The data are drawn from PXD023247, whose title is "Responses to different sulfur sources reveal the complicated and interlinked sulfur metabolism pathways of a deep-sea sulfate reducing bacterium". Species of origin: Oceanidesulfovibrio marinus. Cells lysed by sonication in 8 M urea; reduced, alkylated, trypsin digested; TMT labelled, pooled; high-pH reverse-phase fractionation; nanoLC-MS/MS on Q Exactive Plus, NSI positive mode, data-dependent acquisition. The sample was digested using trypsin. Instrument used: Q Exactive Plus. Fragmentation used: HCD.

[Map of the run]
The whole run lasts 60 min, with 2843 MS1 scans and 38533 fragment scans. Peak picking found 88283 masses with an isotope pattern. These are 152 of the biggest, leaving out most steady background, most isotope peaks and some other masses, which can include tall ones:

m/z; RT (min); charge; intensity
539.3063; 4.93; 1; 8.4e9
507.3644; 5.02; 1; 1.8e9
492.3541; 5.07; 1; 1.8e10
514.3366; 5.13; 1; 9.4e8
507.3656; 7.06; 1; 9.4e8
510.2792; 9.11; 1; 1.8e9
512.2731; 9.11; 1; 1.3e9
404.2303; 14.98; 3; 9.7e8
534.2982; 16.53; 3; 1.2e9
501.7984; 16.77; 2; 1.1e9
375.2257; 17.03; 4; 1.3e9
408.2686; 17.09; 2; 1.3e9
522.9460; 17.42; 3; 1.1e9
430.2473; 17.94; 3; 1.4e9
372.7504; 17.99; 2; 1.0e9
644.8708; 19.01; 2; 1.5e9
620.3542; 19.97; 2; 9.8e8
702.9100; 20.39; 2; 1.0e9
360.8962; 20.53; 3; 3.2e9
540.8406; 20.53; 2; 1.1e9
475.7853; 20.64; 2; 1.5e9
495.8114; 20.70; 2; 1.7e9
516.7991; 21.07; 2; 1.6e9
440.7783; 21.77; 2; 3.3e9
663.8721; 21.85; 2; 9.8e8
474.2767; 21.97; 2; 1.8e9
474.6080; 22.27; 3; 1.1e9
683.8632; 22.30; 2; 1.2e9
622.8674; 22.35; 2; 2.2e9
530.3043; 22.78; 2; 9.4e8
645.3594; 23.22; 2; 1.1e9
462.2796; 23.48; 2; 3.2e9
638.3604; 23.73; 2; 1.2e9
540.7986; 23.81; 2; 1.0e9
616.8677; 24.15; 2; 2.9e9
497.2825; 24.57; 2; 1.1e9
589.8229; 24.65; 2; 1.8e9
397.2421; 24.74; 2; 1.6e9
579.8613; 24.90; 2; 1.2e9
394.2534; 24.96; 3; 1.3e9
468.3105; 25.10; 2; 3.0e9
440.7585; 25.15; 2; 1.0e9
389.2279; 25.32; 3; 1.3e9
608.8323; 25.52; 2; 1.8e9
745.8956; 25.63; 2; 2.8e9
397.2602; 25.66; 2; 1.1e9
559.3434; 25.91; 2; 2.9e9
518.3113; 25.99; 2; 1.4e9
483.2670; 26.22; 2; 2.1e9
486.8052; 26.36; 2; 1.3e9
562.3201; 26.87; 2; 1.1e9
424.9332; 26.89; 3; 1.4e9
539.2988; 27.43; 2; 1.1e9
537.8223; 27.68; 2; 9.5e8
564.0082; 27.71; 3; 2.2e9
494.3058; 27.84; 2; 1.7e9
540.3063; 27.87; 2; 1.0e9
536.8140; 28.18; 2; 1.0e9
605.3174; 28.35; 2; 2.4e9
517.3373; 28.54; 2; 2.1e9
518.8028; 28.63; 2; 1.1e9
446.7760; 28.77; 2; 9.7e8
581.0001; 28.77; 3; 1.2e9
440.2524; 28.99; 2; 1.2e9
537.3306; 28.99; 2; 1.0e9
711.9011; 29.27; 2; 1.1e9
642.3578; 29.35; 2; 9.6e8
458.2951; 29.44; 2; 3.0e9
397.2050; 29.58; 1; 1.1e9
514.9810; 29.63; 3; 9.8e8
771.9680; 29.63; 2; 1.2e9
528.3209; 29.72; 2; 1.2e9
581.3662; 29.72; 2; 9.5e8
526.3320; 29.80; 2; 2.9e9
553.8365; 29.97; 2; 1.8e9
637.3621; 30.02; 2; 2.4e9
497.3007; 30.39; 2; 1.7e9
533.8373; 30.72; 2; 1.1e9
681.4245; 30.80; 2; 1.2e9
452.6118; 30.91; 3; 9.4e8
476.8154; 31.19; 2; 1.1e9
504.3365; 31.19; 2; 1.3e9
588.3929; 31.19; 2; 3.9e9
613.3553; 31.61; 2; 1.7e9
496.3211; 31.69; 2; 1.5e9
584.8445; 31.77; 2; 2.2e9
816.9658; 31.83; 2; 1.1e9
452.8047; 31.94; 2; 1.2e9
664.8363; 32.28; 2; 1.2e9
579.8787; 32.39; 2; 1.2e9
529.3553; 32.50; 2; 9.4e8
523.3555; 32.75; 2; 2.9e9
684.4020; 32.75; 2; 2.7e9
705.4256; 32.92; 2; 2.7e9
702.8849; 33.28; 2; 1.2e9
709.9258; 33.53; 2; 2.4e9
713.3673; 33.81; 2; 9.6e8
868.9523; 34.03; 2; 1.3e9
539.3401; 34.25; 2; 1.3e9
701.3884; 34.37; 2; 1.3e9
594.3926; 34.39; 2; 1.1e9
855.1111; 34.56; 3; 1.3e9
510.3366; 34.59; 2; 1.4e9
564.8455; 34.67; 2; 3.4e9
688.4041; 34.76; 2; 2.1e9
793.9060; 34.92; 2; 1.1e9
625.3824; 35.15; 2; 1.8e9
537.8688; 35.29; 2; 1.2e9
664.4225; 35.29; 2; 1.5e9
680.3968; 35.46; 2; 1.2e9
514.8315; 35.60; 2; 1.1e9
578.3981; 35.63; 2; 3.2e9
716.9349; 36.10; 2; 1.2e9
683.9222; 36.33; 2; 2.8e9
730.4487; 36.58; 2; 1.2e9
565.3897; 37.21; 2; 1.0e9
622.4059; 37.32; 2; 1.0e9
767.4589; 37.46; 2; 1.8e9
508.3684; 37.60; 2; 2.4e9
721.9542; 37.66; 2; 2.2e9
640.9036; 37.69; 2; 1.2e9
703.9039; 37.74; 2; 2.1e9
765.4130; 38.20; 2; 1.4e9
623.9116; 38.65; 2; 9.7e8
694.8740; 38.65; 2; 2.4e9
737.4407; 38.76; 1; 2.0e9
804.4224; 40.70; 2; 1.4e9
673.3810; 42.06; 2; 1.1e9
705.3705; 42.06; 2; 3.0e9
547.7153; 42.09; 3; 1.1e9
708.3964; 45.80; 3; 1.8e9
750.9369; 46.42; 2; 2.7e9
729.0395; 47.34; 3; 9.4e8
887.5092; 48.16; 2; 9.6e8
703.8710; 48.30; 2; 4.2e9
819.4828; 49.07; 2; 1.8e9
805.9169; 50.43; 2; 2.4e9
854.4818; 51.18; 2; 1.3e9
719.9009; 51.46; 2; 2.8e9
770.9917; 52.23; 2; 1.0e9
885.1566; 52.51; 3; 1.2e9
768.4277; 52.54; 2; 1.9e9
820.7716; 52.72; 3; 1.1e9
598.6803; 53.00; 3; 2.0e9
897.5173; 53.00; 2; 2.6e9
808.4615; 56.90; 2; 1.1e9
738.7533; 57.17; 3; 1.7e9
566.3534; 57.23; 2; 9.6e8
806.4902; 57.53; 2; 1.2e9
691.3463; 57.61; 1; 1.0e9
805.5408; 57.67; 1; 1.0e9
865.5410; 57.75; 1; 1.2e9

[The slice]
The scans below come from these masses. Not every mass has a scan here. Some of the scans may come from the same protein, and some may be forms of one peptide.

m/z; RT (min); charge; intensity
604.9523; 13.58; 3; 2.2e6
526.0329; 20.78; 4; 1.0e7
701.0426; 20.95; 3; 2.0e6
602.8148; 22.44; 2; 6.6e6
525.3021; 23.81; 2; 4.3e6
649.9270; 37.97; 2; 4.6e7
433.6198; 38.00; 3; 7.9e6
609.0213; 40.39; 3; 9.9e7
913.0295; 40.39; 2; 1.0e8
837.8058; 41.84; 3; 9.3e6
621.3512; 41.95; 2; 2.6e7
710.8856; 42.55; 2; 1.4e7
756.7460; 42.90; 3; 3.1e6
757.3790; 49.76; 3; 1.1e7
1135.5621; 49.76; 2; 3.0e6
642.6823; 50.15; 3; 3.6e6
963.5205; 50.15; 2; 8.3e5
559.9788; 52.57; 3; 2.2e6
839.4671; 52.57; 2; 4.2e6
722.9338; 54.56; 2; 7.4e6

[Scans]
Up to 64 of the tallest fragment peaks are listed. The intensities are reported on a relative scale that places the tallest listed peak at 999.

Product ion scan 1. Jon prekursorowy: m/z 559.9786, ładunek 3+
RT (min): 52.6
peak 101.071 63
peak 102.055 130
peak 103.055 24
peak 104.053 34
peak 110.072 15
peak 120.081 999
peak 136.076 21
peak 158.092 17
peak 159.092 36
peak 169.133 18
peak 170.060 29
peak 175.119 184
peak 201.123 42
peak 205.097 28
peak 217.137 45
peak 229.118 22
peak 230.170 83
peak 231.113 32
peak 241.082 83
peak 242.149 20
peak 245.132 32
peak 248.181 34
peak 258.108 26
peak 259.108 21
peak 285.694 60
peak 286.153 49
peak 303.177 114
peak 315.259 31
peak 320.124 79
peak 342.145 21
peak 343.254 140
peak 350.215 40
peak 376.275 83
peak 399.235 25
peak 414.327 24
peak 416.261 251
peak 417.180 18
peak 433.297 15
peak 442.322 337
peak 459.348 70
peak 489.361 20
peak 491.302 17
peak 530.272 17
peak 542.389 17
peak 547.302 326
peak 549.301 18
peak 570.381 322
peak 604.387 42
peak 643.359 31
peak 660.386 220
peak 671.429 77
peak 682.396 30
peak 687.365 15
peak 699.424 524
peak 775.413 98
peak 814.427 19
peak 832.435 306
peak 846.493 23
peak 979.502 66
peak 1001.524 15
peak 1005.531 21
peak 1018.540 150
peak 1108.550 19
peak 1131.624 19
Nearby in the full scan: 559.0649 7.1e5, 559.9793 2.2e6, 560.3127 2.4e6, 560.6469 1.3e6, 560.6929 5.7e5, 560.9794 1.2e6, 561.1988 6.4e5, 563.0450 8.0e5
Peaks accounted for: {"101.071": "immonium Q", "102.055": "immonium E", "104.053": "immonium M", "120.081": "immonium F", "158.092": "y1-NH3", "175.119": "y1", "201.123": "int DL-CO", "205.097": "int FG", "217.137": "int LM-CO", "229.118": "int DL", "230.170": "intact tag", "242.149": "int IQ", "245.132": "int LM", "258.108": "int QE", "286.153": "y2-NH3", "303.177": "y2", "315.259": "a1", "320.124": "int FGD", "343.254": "b1", "399.235": "y3-NH3", "414.327": "a2", "416.261": "y3", "417.180": "int GDLM", "442.322": "b2", "530.272": "y4-NH3", "542.389": "a3", "547.302": "y4", "570.381": "b3", "643.359": "y5-NH3", "660.386": "y5", "671.429": "a4", "682.396": "b4-NH3", "699.424": "b4", "775.413": "y6", "814.427": "y7-H2O", "832.435": "y7", "846.493": "b5", "979.502": "y8", "1018.540": "b7", "1108.550": "y9", "1131.624": "b8"}
Peptide candidates:
* [TMT6plex]-LVQEFGDLMIQR - 99%

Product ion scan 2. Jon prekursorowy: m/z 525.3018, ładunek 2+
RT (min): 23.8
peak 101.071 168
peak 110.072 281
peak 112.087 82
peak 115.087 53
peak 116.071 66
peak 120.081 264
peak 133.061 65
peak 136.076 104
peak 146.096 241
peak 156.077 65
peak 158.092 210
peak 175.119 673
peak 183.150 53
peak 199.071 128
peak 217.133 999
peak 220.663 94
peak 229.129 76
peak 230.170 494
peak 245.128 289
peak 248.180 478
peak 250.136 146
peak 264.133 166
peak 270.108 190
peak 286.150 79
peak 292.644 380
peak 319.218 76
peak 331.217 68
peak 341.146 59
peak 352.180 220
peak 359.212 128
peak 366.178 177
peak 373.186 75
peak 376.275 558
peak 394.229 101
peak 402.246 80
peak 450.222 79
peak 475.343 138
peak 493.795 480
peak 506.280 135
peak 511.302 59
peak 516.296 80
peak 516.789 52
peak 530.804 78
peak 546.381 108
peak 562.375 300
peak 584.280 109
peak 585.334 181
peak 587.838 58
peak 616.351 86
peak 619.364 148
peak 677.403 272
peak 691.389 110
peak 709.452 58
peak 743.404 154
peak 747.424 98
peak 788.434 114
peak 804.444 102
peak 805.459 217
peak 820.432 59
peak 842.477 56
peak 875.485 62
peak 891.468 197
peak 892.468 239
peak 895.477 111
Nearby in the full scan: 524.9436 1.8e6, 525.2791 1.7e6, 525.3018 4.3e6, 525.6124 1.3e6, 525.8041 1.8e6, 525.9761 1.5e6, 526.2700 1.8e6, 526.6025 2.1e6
Peaks accounted for: {"101.071": "immonium Q", "112.087": "immonium R-NH3", "120.081": "immonium F", "158.092": "y1-NH3", "175.119": "y1", "229.129": "y2-NH3", "230.170": "intact tag", "286.150": "y3-NH3", "331.217": "a1", "359.212": "b1", "506.280": "b2", "516.296": "p-H2O++", "516.789": "p-NH3++", "619.364": "b3", "691.389": "y6", "747.424": "b4", "804.444": "b5", "875.485": "b6"}
Peptide candidates:
* [TMT6plex]-EFLQGAR - 99%

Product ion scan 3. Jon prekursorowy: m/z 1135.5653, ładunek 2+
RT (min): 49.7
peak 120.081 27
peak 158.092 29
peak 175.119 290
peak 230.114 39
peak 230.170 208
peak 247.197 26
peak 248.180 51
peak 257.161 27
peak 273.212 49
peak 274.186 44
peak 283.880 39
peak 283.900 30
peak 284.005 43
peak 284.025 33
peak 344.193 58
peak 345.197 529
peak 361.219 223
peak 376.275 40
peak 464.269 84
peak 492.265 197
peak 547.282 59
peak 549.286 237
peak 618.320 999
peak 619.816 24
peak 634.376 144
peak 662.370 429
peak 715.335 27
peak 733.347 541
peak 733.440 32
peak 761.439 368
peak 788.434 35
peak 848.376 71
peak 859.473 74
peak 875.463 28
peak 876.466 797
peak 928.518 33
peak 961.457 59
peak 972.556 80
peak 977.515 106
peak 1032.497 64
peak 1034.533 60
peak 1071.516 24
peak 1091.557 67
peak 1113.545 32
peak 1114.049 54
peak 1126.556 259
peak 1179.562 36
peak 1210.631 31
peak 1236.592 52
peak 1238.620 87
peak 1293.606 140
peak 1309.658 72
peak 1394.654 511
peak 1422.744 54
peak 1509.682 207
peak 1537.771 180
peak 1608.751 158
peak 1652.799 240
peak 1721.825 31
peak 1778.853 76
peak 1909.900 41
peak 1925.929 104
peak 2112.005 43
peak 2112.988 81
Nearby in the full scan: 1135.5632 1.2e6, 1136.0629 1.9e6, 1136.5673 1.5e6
Peaks accounted for: {"120.081": "immonium F", "158.092": "y1-NH3", "175.119": "y1", "230.170": "intact tag", "257.161": "y2-NH3", "274.186": "y2", "344.193": "y3-NH3", "345.197": "b1", "361.219": "y3", "464.269": "a2", "492.265": "b2", "547.282": "y5", "549.286": "b3", "618.320": "y6", "634.376": "a4", "662.370": "b4", "715.335": "y7-H2O", "733.347": "y7", "733.440": "a5", "761.439": "b5", "848.376": "y8", "876.466": "b6", "961.457": "y9", "977.515": "b7", "1032.497": "y10", "1034.533": "b8", "1091.557": "b9", "1126.556": "p-H2O++", "1179.562": "y11", "1210.631": "a10", "1236.592": "y12", "1238.620": "b10", "1293.606": "y13", "1309.658": "b11", "1394.654": "y14", "1422.744": "b12", "1509.682": "y15", "1537.771": "b13", "1608.751": "y16", "1652.799": "b14", "1721.825": "y17", "1778.853": "y18", "1909.900": "b17", "1925.929": "y19"}
Peptide candidates:
* [TMT6plex]-DFGLVDTGGFALDDAGESVR - 99%

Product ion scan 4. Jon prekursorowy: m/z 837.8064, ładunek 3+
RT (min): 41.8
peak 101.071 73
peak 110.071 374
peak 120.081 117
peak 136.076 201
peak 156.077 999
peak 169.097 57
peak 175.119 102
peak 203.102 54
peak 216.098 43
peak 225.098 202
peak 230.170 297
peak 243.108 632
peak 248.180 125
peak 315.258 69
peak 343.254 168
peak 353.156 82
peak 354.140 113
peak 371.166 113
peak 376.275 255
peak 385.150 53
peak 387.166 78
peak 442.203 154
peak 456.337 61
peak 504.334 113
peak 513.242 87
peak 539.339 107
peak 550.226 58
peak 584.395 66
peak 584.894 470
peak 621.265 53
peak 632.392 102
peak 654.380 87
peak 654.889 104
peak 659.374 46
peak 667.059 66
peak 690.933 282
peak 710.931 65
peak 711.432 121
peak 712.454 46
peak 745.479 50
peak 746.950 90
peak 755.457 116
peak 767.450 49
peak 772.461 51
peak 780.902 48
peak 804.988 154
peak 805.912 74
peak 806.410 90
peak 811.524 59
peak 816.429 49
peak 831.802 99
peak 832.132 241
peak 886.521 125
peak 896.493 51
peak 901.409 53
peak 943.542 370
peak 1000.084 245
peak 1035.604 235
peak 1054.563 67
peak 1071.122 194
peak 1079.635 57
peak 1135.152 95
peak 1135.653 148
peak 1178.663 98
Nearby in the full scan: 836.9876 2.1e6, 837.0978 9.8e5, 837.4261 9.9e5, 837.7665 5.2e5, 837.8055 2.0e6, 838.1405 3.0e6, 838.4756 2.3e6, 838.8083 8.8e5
Peaks accounted for: {"101.071": "immonium Q", "110.071": "immonium H", "136.076": "immonium Y", "156.077": "y1", "216.098": "int QS", "225.098": "y2-H2O", "230.170": "intact tag", "243.108": "y2", "315.258": "a1", "343.254": "b1", "353.156": "y3-H2O", "354.140": "y3-NH3", "371.166": "y3", "442.203": "y4", "456.337": "b2", "513.242": "y5", "584.395": "b3", "584.894": "b6++", "690.933": "b8++", "712.454": "b4", "755.457": "b9++", "804.988": "b10++", "811.524": "b5", "831.802": "p-H2O+++", "832.132": "p-NH3+++", "886.521": "b11++", "943.542": "b12++", "1000.084": "b13++", "1035.604": "b14++", "1071.122": "b15++", "1135.152": "b16++", "1135.653": "b16++ 13C", "1178.663": "b17++"}
Peptide candidates:
* [TMT6plex]-IIQQVK[TMT6plex]PDEVYNLAAQSH - 99%

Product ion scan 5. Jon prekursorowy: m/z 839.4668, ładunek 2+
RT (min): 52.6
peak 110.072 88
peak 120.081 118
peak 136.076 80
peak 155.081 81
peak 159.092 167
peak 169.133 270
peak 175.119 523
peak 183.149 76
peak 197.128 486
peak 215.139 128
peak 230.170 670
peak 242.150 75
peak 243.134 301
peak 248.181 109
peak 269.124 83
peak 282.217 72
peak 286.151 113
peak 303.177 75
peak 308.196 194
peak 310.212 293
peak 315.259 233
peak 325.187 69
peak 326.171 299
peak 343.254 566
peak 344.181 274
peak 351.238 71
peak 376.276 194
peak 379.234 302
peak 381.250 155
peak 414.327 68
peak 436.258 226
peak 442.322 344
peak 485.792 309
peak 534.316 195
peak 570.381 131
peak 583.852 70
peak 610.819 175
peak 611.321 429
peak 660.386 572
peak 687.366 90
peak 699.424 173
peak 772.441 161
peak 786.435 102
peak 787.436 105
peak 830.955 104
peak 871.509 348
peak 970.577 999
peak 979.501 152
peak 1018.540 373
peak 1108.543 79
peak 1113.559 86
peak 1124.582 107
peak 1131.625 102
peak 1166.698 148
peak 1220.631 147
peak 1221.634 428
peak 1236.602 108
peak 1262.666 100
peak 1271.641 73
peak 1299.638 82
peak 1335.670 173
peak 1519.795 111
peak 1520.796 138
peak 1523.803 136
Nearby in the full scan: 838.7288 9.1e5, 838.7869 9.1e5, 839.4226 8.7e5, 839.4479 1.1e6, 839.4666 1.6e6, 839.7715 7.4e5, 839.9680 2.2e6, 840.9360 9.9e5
Same neutral mass as scan 1, in a different charge state and at about the same time. Recurring here: that scan's b4, b7, b8, y1, y2, y5, y8 and y9.
Peaks accounted for: {"120.081": "immonium F", "175.119": "y1", "230.170": "intact tag", "286.151": "y2-NH3", "303.177": "y2", "315.259": "a1", "343.254": "b1", "414.327": "a2", "442.322": "b2", "570.381": "b3", "660.386": "y5", "699.424": "b4", "830.955": "p-NH3++", "979.501": "y8", "1018.540": "b7", "1108.543": "y9", "1131.625": "b8", "1236.602": "y10", "1262.666": "b9", "1335.670": "y11"}
Peptide candidates:
* [TMT6plex]-LVQEFGDLMIQR - 99%

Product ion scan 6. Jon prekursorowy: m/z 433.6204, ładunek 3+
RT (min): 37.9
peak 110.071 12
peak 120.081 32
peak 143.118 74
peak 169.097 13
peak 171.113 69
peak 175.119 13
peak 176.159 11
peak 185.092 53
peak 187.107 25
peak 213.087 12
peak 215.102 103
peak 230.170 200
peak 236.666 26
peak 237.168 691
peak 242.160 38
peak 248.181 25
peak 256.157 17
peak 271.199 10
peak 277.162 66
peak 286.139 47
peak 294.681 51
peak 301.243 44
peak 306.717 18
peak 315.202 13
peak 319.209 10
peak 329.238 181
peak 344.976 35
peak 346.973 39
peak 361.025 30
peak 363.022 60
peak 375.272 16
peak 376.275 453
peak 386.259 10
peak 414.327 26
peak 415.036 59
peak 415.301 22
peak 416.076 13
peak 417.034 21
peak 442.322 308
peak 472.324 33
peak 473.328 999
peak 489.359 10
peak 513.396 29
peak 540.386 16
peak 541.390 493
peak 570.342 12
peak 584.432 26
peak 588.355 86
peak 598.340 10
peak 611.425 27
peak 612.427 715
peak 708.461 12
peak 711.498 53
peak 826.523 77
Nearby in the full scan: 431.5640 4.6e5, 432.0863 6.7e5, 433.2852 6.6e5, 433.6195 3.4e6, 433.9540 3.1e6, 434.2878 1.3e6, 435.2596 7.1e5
Peaks accounted for: {"143.118": "int VA-CO", "171.113": "int VA", "185.092": "int DP-CO", "187.107": "int VD-CO", "213.087": "int DP", "215.102": "int VD", "230.170": "intact tag", "237.168": "y2++", "286.139": "int AVD", "294.681": "y3++", "301.243": "a1", "329.238": "b1", "376.275": "y1", "414.327": "a2", "442.322": "b2", "473.328": "y2", "513.396": "a3", "541.390": "b3", "570.342": "y3-H2O", "584.432": "a4", "588.355": "y3", "612.427": "b4", "711.498": "b5", "826.523": "b6"}
Peptide candidates:
* [TMT6plex]-VIVAVDPK[TMT6plex] - 99%

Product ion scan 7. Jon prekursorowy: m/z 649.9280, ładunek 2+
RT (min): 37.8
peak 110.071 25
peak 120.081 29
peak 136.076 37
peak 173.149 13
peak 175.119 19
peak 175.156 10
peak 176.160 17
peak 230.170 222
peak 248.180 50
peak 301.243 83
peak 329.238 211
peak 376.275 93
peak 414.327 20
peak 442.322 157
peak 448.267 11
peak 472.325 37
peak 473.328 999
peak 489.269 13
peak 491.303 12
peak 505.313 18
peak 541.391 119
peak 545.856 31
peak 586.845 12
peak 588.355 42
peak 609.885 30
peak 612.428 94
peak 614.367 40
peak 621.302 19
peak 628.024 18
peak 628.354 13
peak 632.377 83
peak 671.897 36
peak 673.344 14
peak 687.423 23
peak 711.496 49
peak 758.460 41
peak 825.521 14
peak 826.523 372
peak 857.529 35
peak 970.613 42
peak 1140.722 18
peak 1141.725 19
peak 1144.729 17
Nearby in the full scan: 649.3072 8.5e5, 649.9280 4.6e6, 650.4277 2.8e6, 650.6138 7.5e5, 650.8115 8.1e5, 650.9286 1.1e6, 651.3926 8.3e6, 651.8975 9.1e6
Same neutral mass as scan 6, at another charge and at about the same time. Recurring here: scan 6's b2, b3, b4, b5, b6, y1, y2 and y3.
Peaks accounted for: {"230.170": "intact tag", "301.243": "a1", "329.238": "b1", "376.275": "y1", "414.327": "a2", "442.322": "b2", "473.328": "y2", "541.391": "b3", "588.355": "y3", "612.428": "b4", "687.423": "y4", "711.496": "b5", "758.460": "y5", "826.523": "b6", "857.529": "y6", "970.613": "y7"}
Peptide candidates:
* [TMT6plex]-VIVAVDPK[TMT6plex] - 99%

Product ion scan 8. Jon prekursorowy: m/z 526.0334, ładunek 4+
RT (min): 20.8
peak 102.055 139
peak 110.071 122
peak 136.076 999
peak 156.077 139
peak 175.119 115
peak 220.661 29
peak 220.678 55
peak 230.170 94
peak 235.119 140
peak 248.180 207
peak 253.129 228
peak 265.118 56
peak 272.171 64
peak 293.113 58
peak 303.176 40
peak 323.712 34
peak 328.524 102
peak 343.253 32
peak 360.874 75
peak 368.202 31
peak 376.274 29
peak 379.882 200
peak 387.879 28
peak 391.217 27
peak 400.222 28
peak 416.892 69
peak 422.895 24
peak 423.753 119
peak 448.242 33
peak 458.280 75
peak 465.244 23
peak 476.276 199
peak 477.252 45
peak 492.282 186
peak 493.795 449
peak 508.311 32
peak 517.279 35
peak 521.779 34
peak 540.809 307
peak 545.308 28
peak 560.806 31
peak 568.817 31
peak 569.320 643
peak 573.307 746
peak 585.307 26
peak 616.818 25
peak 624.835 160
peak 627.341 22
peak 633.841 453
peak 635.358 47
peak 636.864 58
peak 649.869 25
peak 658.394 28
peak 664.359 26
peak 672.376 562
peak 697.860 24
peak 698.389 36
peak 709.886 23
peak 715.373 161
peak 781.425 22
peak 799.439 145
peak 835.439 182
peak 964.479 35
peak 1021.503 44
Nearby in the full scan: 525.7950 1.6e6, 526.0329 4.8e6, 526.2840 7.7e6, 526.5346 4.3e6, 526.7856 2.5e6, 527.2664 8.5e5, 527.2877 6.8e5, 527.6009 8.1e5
Peaks accounted for: {"102.055": "immonium E", "110.071": "immonium H", "136.076": "immonium Y", "175.119": "y1", "230.170": "intact tag", "235.119": "int PH", "265.118": "int YE-CO", "293.113": "int YE", "323.712": "y3++", "328.524": "y6+++", "343.253": "b1", "360.874": "y7+++", "379.882": "y8+++", "422.895": "y9+++", "423.753": "y5++", "458.280": "b2", "477.252": "y10+++", "492.282": "y6++", "521.779": "p-NH3++++", "540.809": "y7++", "545.308": "a3", "560.806": "y8-NH3++", "569.320": "y8++", "573.307": "b3", "624.835": "y9-H2O++", "633.841": "y9++", "672.376": "b4", "715.373": "y10++", "835.439": "b5", "964.479": "b6", "1021.503": "b7"}
Peptide candidates:
* [TMT6plex]-IDDVYEGPHAENK[TMT6plex]R - 99%

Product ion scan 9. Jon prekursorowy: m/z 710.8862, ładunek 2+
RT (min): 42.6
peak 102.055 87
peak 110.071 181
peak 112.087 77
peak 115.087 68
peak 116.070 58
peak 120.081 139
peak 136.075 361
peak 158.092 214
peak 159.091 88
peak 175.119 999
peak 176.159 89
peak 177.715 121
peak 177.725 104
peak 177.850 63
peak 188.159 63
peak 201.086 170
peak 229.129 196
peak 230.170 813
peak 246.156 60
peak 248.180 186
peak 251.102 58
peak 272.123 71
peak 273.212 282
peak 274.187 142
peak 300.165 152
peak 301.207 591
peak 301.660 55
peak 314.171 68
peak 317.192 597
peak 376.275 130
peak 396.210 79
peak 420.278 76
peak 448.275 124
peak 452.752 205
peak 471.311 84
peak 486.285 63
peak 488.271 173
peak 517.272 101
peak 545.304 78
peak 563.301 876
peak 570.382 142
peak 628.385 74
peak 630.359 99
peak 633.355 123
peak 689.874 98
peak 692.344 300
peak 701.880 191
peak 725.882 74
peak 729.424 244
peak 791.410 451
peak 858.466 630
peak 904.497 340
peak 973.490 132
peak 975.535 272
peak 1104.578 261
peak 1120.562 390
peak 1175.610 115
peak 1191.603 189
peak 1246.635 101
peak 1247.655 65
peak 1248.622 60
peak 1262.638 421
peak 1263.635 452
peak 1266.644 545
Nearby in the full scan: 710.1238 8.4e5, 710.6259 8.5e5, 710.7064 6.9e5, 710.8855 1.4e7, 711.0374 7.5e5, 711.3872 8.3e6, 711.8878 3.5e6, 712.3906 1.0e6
Peaks accounted for: {"102.055": "immonium E", "112.087": "immonium R-NH3", "120.081": "immonium F", "158.092": "y1-NH3", "175.119": "y1", "201.086": "int AE", "229.129": "y2-NH3", "230.170": "intact tag", "246.156": "y2", "272.123": "int AEA", "273.212": "a1", "300.165": "y3-NH3", "301.207": "b1", "314.171": "int LAE", "317.192": "y3", "420.278": "a2", "448.275": "b2", "517.272": "y5", "563.301": "b3", "630.359": "y6", "692.344": "b4", "701.880": "p-H2O++", "729.424": "y7", "791.410": "b5", "858.466": "y8", "904.497": "b6", "973.490": "y9", "975.535": "b7", "1104.578": "b8", "1120.562": "y10", "1175.610": "b9"}
Peptide candidates:
* [TMT6plex]-AFDEVLAEAAR - 99%

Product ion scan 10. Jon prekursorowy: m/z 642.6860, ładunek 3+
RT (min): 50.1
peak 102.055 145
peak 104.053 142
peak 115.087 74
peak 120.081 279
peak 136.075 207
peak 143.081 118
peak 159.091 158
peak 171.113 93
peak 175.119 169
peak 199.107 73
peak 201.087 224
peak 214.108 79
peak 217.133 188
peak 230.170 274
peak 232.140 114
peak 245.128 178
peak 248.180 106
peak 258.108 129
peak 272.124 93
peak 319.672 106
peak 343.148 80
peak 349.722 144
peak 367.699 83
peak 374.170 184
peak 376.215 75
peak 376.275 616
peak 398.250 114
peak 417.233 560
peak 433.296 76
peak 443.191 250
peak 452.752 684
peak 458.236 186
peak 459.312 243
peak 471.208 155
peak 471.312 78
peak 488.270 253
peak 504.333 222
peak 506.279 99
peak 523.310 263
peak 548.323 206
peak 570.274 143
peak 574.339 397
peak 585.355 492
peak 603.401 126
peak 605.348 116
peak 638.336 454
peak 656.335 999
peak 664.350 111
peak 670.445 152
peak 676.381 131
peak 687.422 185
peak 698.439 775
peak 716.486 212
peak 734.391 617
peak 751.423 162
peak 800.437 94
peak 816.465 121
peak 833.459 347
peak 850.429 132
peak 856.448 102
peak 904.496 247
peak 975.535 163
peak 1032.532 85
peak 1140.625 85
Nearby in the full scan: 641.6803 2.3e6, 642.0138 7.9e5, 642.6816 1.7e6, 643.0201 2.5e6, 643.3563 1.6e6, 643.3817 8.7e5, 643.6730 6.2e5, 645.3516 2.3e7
Peaks accounted for: {"102.055": "immonium E", "104.053": "immonium M", "120.081": "immonium F", "230.170": "intact tag", "272.124": "int AAE", "319.672": "y3++", "367.699": "y4-NH3++", "376.215": "y4++", "376.275": "y1", "459.312": "y2-CH4SO", "488.270": "b2-H2O", "506.279": "b2", "523.310": "y2", "574.339": "y3-CH4SO", "605.348": "b3", "638.336": "y3", "687.422": "y4-CH4SO", "734.391": "b4", "751.423": "y4", "816.465": "y5-CH4SO", "833.459": "b5", "904.496": "b6", "975.535": "b7"}
Peptide candidates:
* [TMT6plex]-EFVEVAAAELDM[Oxidation]K[TMT6plex] - 90%

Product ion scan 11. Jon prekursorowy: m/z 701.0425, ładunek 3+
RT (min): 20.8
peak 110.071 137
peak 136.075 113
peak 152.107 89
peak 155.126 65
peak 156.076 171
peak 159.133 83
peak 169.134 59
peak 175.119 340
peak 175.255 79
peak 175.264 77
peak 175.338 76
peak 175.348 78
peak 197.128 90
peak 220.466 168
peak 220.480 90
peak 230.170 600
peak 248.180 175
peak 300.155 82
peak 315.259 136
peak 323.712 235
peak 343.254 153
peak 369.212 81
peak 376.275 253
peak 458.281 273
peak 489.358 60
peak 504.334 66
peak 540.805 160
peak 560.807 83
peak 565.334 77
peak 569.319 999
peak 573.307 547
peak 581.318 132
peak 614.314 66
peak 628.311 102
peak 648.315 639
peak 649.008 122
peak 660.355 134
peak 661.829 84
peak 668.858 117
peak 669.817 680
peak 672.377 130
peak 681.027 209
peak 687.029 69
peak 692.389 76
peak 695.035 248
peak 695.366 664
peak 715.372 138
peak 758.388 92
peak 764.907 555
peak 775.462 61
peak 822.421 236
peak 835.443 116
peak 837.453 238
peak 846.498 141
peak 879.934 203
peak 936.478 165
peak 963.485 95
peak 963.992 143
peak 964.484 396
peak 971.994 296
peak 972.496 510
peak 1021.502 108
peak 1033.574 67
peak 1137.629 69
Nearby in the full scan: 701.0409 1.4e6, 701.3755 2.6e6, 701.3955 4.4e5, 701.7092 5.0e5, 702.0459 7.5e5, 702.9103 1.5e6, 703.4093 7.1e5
The same neutral mass as scan 8, at another charge and at about the same time. The peaks in common include scan 8's b5, b6, b7, y1, y3++, y7++, y8++ and y10++.
Peaks accounted for: {"110.071": "immonium H", "136.075": "immonium Y", "175.119": "y1", "230.170": "intact tag", "315.259": "a1", "323.712": "y3++", "343.254": "b1", "458.281": "b2", "540.805": "y7++", "560.807": "y8-NH3++", "569.319": "y8++", "573.307": "b3", "628.311": "b9++", "672.377": "b4", "695.035": "p-H2O+++", "695.366": "p-NH3+++", "715.372": "y10++", "764.907": "y11++", "775.462": "y4", "822.421": "y12++", "835.443": "b5", "846.498": "y5", "879.934": "y13++", "963.992": "b13++", "964.484": "b6", "1021.502": "b7", "1137.629": "y8"}
Peptide candidates:
* [TMT6plex]-IDDVYEGPHAENK[TMT6plex]R - 99%

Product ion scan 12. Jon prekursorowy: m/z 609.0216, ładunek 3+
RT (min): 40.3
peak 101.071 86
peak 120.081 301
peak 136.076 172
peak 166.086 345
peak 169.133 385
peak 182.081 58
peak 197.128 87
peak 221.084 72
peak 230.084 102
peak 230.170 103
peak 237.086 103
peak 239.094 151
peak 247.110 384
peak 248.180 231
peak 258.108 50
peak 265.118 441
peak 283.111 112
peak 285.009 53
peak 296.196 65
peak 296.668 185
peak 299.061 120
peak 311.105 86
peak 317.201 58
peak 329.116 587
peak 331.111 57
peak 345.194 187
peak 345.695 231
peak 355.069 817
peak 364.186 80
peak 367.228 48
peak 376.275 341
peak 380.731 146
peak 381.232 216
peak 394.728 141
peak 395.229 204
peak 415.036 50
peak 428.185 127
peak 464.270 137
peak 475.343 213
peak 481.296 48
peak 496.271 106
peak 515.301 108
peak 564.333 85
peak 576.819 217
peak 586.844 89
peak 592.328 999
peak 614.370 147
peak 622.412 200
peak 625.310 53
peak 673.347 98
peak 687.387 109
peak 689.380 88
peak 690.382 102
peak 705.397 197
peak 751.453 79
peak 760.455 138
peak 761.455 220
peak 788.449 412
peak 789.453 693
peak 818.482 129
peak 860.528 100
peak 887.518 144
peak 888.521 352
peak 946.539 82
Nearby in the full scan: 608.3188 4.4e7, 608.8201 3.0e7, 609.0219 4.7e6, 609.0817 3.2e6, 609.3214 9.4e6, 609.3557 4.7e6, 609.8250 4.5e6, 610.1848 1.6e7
Peaks accounted for: {"101.071": "immonium Q", "120.081": "immonium F", "230.170": "intact tag", "367.228": "y4-H2O++", "376.275": "y1", "475.343": "y2", "622.412": "y3", "687.387": "b5-H2O", "705.397": "b5", "751.453": "y4", "818.482": "b6", "946.539": "b7"}
Peptide candidates:
* [TMT6plex]-TISSSLQQEFVK[TMT6plex] - 90%

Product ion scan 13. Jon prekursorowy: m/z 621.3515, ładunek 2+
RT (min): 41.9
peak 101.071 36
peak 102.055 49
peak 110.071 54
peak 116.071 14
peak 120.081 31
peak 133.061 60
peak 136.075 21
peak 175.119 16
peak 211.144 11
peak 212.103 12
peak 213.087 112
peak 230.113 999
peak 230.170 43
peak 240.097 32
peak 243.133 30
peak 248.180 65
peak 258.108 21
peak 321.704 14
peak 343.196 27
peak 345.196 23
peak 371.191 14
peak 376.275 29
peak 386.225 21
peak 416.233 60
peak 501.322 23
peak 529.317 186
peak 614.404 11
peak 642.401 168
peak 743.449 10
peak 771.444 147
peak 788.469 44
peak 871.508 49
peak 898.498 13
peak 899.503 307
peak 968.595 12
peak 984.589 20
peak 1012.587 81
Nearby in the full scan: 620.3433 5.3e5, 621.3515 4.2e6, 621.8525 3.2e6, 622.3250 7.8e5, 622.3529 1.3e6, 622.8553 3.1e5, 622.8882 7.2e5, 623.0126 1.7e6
Peaks accounted for: {"101.071": "immonium Q", "102.055": "immonium E", "133.061": "y1", "211.144": "int LP", "212.103": "y2-H2O", "213.087": "y2-NH3", "230.113": "y2", "230.170": "intact tag", "240.097": "int EQ-H2O", "243.133": "int LE", "258.108": "int EQ", "343.196": "y3", "345.196": "b1", "371.191": "int LEQ", "416.233": "b2", "501.322": "a3", "529.317": "b3", "614.404": "a4", "642.401": "b4", "743.449": "a5", "771.444": "b5", "871.508": "a6", "899.503": "b6", "984.589": "a7", "1012.587": "b7"}
Peptide candidates:
* [TMT6plex]-DAILEQLPN - 99%

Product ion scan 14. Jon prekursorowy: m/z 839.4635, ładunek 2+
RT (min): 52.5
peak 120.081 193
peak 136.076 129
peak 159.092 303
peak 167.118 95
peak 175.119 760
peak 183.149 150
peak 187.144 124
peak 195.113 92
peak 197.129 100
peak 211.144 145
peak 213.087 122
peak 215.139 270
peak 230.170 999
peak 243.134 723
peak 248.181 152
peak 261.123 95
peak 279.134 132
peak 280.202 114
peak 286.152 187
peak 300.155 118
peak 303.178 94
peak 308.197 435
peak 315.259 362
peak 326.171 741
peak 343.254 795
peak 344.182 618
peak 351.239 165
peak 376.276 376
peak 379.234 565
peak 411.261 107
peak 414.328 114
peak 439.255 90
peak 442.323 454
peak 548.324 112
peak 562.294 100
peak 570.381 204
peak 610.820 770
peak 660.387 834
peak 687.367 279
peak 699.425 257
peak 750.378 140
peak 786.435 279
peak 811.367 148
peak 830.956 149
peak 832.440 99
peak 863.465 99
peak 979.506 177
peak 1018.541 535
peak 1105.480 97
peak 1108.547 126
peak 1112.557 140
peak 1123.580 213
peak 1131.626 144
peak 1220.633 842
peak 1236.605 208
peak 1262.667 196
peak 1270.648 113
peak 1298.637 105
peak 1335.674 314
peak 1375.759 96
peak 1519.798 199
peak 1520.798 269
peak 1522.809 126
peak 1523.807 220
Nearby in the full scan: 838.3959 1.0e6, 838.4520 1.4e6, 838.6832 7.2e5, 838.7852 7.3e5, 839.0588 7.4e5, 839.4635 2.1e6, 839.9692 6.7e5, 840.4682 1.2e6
The same neutral mass as scan 1, in a different charge state and at about the same time. The peaks in common include that scan's b7, b8, y1, y2, y5, y7, y8 and y9.
Peaks accounted for: {"120.081": "immonium F", "175.119": "y1", "230.170": "intact tag", "286.152": "y2-NH3", "303.178": "y2", "315.259": "a1", "343.254": "b1", "414.328": "a2", "442.323": "b2", "570.381": "b3", "660.387": "y5", "699.425": "b4", "830.956": "p-NH3++", "832.440": "y7", "979.506": "y8", "1018.541": "b7", "1108.547": "y9", "1131.626": "b8", "1236.605": "y10", "1262.667": "b9", "1335.674": "y11", "1375.759": "b10"}
Peptide candidates:
* [TMT6plex]-LVQEFGDLMIQR - 99%

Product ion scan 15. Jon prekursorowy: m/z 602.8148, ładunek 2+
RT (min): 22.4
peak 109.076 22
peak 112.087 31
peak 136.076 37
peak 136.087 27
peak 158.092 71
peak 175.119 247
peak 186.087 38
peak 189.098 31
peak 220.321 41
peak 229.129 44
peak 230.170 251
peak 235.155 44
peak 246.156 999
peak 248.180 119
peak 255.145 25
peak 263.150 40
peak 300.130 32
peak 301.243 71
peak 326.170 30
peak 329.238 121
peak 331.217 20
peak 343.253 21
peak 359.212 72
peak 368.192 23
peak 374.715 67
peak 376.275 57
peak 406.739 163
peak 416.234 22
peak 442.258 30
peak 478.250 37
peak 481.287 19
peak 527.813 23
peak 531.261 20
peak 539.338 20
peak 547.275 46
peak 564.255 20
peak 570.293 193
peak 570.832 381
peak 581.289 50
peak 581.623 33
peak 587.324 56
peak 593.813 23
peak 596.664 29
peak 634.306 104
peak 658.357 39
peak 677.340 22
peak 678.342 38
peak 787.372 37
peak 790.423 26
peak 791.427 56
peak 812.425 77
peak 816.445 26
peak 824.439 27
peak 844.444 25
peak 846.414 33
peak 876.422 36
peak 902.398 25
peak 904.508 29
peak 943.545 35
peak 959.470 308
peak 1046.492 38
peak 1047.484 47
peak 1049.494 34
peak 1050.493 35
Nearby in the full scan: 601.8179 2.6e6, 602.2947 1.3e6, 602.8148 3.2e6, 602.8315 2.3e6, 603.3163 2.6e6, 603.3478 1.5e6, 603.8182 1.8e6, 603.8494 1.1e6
Peaks accounted for: {"112.087": "immonium R-NH3", "158.092": "y1-NH3", "175.119": "y1", "229.129": "y2-NH3", "230.170": "intact tag", "246.156": "y2", "326.170": "int PLD", "331.217": "a1", "359.212": "b1", "416.234": "b2", "547.275": "b3", "593.813": "p-H2O++", "634.306": "b4", "658.357": "y6", "816.445": "a6", "844.444": "b6", "846.414": "y8", "959.470": "b7"}
Peptide candidates:
* [TMT6plex]-EGMSPLDAR - 99%

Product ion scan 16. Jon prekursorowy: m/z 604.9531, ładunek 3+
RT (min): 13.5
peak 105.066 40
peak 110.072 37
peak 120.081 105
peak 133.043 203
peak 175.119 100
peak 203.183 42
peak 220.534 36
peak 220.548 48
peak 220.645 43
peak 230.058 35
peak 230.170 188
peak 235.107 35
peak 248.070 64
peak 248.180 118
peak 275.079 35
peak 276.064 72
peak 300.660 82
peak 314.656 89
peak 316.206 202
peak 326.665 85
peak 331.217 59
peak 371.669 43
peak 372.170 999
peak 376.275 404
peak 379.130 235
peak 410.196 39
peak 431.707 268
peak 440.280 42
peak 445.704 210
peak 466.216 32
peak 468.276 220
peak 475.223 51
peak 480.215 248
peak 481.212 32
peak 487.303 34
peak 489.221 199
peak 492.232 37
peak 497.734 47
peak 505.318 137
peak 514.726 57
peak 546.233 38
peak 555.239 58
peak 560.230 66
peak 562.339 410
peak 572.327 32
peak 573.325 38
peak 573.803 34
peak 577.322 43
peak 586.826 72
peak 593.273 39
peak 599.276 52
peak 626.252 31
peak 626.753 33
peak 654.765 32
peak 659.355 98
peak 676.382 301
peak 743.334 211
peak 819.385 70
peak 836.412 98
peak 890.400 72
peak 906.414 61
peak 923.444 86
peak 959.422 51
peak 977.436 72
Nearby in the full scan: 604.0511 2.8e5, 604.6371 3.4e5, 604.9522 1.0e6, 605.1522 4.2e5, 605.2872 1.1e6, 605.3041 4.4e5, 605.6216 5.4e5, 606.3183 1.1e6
Peaks accounted for: {"110.072": "immonium H", "120.081": "immonium F", "133.043": "immonium C(cam)", "230.058": "int SC[Carbamidomethyl]-H2O", "230.170": "intact tag", "235.107": "int FS", "248.070": "int SC[Carbamidomethyl]", "275.079": "int C[Carbamidomethyl]N", "276.064": "int C[Carbamidomethyl]D", "314.656": "b3++", "331.217": "b1", "372.170": "b4++", "376.275": "y1", "410.196": "y5-NH3++", "440.280": "a2", "445.704": "b5++", "468.276": "b2", "480.215": "b6-H2O++", "487.303": "y2-H2O", "489.221": "b6++", "505.318": "y2", "560.230": "b7-H2O++", "562.339": "y3", "593.273": "y8++", "599.276": "p-NH3+++", "626.252": "b8++", "626.753": "b8++ 13C", "654.765": "b9++", "659.355": "y4-NH3", "676.382": "y4", "743.334": "b4", "819.385": "y5-NH3", "836.412": "y5", "890.400": "b5", "906.414": "y6-NH3", "923.444": "y6", "959.422": "b6-H2O", "977.436": "b6"}
Peptide candidates:
* [TMT6plex]-THC[Carbamidomethyl]DFSC[Carbamidomethyl]NGEK[TMT6plex] - 99%

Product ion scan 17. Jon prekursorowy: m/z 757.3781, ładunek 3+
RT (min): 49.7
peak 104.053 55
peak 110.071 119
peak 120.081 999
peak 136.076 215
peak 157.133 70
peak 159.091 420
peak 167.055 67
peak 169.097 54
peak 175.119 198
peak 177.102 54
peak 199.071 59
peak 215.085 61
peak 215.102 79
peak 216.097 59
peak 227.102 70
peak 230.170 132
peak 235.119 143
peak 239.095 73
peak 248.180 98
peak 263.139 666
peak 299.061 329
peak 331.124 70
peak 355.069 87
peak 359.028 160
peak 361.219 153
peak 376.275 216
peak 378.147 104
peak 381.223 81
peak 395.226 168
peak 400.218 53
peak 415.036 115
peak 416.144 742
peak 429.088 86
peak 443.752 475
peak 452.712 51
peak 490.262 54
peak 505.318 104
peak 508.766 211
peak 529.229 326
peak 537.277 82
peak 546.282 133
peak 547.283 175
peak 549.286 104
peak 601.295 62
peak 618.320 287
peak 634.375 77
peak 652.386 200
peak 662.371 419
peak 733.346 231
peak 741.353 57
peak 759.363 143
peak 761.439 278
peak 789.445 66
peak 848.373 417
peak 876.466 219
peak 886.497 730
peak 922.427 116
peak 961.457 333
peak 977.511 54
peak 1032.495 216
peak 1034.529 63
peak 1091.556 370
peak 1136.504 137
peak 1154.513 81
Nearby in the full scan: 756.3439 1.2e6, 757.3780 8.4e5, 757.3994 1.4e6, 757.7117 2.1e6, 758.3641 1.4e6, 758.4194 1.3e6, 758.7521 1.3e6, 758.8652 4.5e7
The same neutral mass as scan 3, at another charge and at about the same time. Shared peaks include scan 3's y1, y3, y5, y6, y7, y8, y9 and y10.
Peaks accounted for: {"120.081": "immonium F", "175.119": "y1", "216.097": "int TGG", "230.170": "intact tag", "331.124": "int DTGG", "361.219": "y3", "490.262": "y4", "547.283": "y5", "549.286": "b3", "601.295": "y6-NH3", "618.320": "y6", "634.375": "a4", "662.371": "b4", "733.346": "y7", "761.439": "b5", "848.373": "y8", "876.466": "b6", "961.457": "y9", "977.511": "b7", "1032.495": "y10", "1034.529": "b8", "1091.556": "b9"}
Peptide candidates:
* [TMT6plex]-DFGLVDTGGFALDDAGESVR - 99%

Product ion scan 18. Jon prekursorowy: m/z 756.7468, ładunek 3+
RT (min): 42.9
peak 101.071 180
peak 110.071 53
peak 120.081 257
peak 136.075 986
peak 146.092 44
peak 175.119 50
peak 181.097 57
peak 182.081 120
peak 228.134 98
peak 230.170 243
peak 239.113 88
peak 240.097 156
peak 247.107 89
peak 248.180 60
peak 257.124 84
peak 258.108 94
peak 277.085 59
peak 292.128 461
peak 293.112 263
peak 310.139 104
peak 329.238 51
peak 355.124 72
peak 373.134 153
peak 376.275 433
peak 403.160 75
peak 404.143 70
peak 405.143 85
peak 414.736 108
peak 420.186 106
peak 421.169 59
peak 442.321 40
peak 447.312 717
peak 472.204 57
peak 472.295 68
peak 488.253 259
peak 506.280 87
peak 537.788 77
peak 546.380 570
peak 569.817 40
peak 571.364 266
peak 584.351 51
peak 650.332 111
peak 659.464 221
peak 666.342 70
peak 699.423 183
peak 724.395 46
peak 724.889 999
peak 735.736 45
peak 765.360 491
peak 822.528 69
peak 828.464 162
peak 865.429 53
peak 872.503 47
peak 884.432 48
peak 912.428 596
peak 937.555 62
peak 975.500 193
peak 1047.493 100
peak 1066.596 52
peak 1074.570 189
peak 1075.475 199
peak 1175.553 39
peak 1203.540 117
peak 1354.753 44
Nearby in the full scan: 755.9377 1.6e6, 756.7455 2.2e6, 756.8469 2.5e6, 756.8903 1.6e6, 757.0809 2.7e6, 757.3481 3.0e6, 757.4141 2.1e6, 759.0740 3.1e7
Peaks accounted for: {"101.071": "immonium Q", "136.075": "immonium Y", "230.170": "intact tag", "355.124": "int QED-H2O", "373.134": "int QED", "376.275": "y1", "405.143": "int QEM[Oxidation]", "447.312": "y2", "472.204": "int VQED", "472.295": "b2", "546.380": "y3", "571.364": "b3", "659.464": "y4", "699.423": "b4", "822.528": "y5", "828.464": "b5", "937.555": "y6", "975.500": "b6", "1066.596": "y7", "1074.570": "b7"}
Peptide candidates:
* [TMT6plex]-ELVQEM[Oxidation]VQEDYLVAK[TMT6plex] - 99%

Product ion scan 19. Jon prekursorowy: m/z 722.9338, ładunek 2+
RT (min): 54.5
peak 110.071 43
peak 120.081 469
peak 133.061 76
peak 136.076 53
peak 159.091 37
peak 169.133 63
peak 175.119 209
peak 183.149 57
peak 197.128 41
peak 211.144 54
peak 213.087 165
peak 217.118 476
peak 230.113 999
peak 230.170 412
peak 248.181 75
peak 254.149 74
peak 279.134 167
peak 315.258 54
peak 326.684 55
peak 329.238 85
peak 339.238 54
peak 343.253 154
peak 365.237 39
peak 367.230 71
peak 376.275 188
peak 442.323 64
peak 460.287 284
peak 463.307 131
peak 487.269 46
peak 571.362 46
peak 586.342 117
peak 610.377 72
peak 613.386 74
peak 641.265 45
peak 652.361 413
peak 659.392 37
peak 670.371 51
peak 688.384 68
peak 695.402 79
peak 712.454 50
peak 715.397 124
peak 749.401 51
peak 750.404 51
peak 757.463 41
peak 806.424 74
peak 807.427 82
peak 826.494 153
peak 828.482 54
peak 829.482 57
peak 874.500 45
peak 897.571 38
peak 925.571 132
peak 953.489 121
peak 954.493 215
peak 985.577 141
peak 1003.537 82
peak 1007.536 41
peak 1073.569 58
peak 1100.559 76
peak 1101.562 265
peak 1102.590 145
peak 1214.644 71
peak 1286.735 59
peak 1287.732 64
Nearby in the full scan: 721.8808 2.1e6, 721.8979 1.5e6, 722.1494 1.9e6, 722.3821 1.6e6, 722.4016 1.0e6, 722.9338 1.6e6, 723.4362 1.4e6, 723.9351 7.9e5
Peaks accounted for: {"175.119": "y1", "230.170": "intact tag", "315.258": "a1", "343.253": "b1", "442.323": "b2", "460.287": "y4", "571.362": "b3", "757.463": "b5", "874.500": "y8", "985.577": "b7", "1003.537": "y9"}
Peptide candidates:
* [TMT6plex]-LVESVIDSVVR - 99%

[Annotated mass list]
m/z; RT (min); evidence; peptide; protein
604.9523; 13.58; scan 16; [TMT6plex]-THC[Carbamidomethyl]DFSC[Carbamidomethyl]NGEK[TMT6plex]; diguanylate cyclase (A0ABX6NC86)
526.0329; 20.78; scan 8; [TMT6plex]-IDDVYEGPHAENK[TMT6plex]R; gmd
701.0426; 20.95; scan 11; [TMT6plex]-IDDVYEGPHAENK[TMT6plex]R; gmd
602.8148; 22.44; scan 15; [TMT6plex]-EGMSPLDAR; der
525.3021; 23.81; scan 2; [TMT6plex]-EFLQGAR; HD-GYP domain-containing protein (A0ABX6NJK4)
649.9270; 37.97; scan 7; [TMT6plex]-VIVAVDPK[TMT6plex]; gmd
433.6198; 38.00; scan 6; [TMT6plex]-VIVAVDPK[TMT6plex]; gmd
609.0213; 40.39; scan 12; [TMT6plex]-TISSSLQQEFVK[TMT6plex]; Tripartite ATP-independent transporter solute receptor, DctP family (A0ABX6NGK5)
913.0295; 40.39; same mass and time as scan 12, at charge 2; [TMT6plex]-TISSSLQQEFVK[TMT6plex]; Tripartite ATP-independent transporter solute receptor, DctP family (A0ABX6NGK5)
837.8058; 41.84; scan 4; [TMT6plex]-IIQQVK[TMT6plex]PDEVYNLAAQSH; gmd
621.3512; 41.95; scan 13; [TMT6plex]-DAILEQLPN; Tripartite ATP-independent transporter solute receptor, DctP family (A0ABX6NGK5)
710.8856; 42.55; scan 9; [TMT6plex]-AFDEVLAEAAR; diguanylate cyclase (A0ABX6NC86)
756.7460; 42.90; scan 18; [TMT6plex]-ELVQEM[Oxidation]VQEDYLVAK[TMT6plex]; gmd
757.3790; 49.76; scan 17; [TMT6plex]-DFGLVDTGGFALDDAGESVR; der
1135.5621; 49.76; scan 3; [TMT6plex]-DFGLVDTGGFALDDAGESVR; der
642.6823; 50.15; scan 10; [TMT6plex]-EFVEVAAAELDM[Oxidation]K[TMT6plex]; gmd
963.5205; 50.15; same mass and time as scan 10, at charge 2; [TMT6plex]-EFVEVAAAELDM[Oxidation]K[TMT6plex]; gmd
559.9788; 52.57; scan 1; [TMT6plex]-LVQEFGDLMIQR; diguanylate cyclase (A0ABX6NC86)
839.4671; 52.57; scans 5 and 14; [TMT6plex]-LVQEFGDLMIQR; diguanylate cyclase (A0ABX6NC86)
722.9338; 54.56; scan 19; [TMT6plex]-LVESVIDSVVR; HD-GYP domain-containing protein (A0ABX6NJK4)

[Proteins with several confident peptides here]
- Scans 1, 5, 9, 14 and 16: 3 peptides of diguanylate cyclase (E8L03_04360, A0ABX6NC86). These scans cover residues 10-20, 107-118 and 182-192 of its 351 residues.
- Scans 2 and 19: 2 peptides of HD-GYP domain-containing protein (E8L03_18360, A0ABX6NJK4). These scans cover residues 111-117 and 130-140 of its 400 residues.
- Scans 3, 15 and 17: 2 peptides of GTPase Der (der, A0ABX6NJX6). These scans cover residues 54-73 and 111-119 of its 481 residues.
- Scans 4, 6, 7, 8, 10, 11 and 18: 5 peptides of GDP-mannose 4,6-dehydratase (gmd, A0A6P1ZKI0). These scans cover residues 44-57, 74-91, 261-273, 293-300 and 331-345 of its 362 residues.
- Scans 12 and 13: 2 peptides of Tripartite ATP-independent transporter solute receptor, DctP family (E8L03_12825, A0ABX6NGK5). These scans cover residues 143-151 and 186-197 of its 353 residues.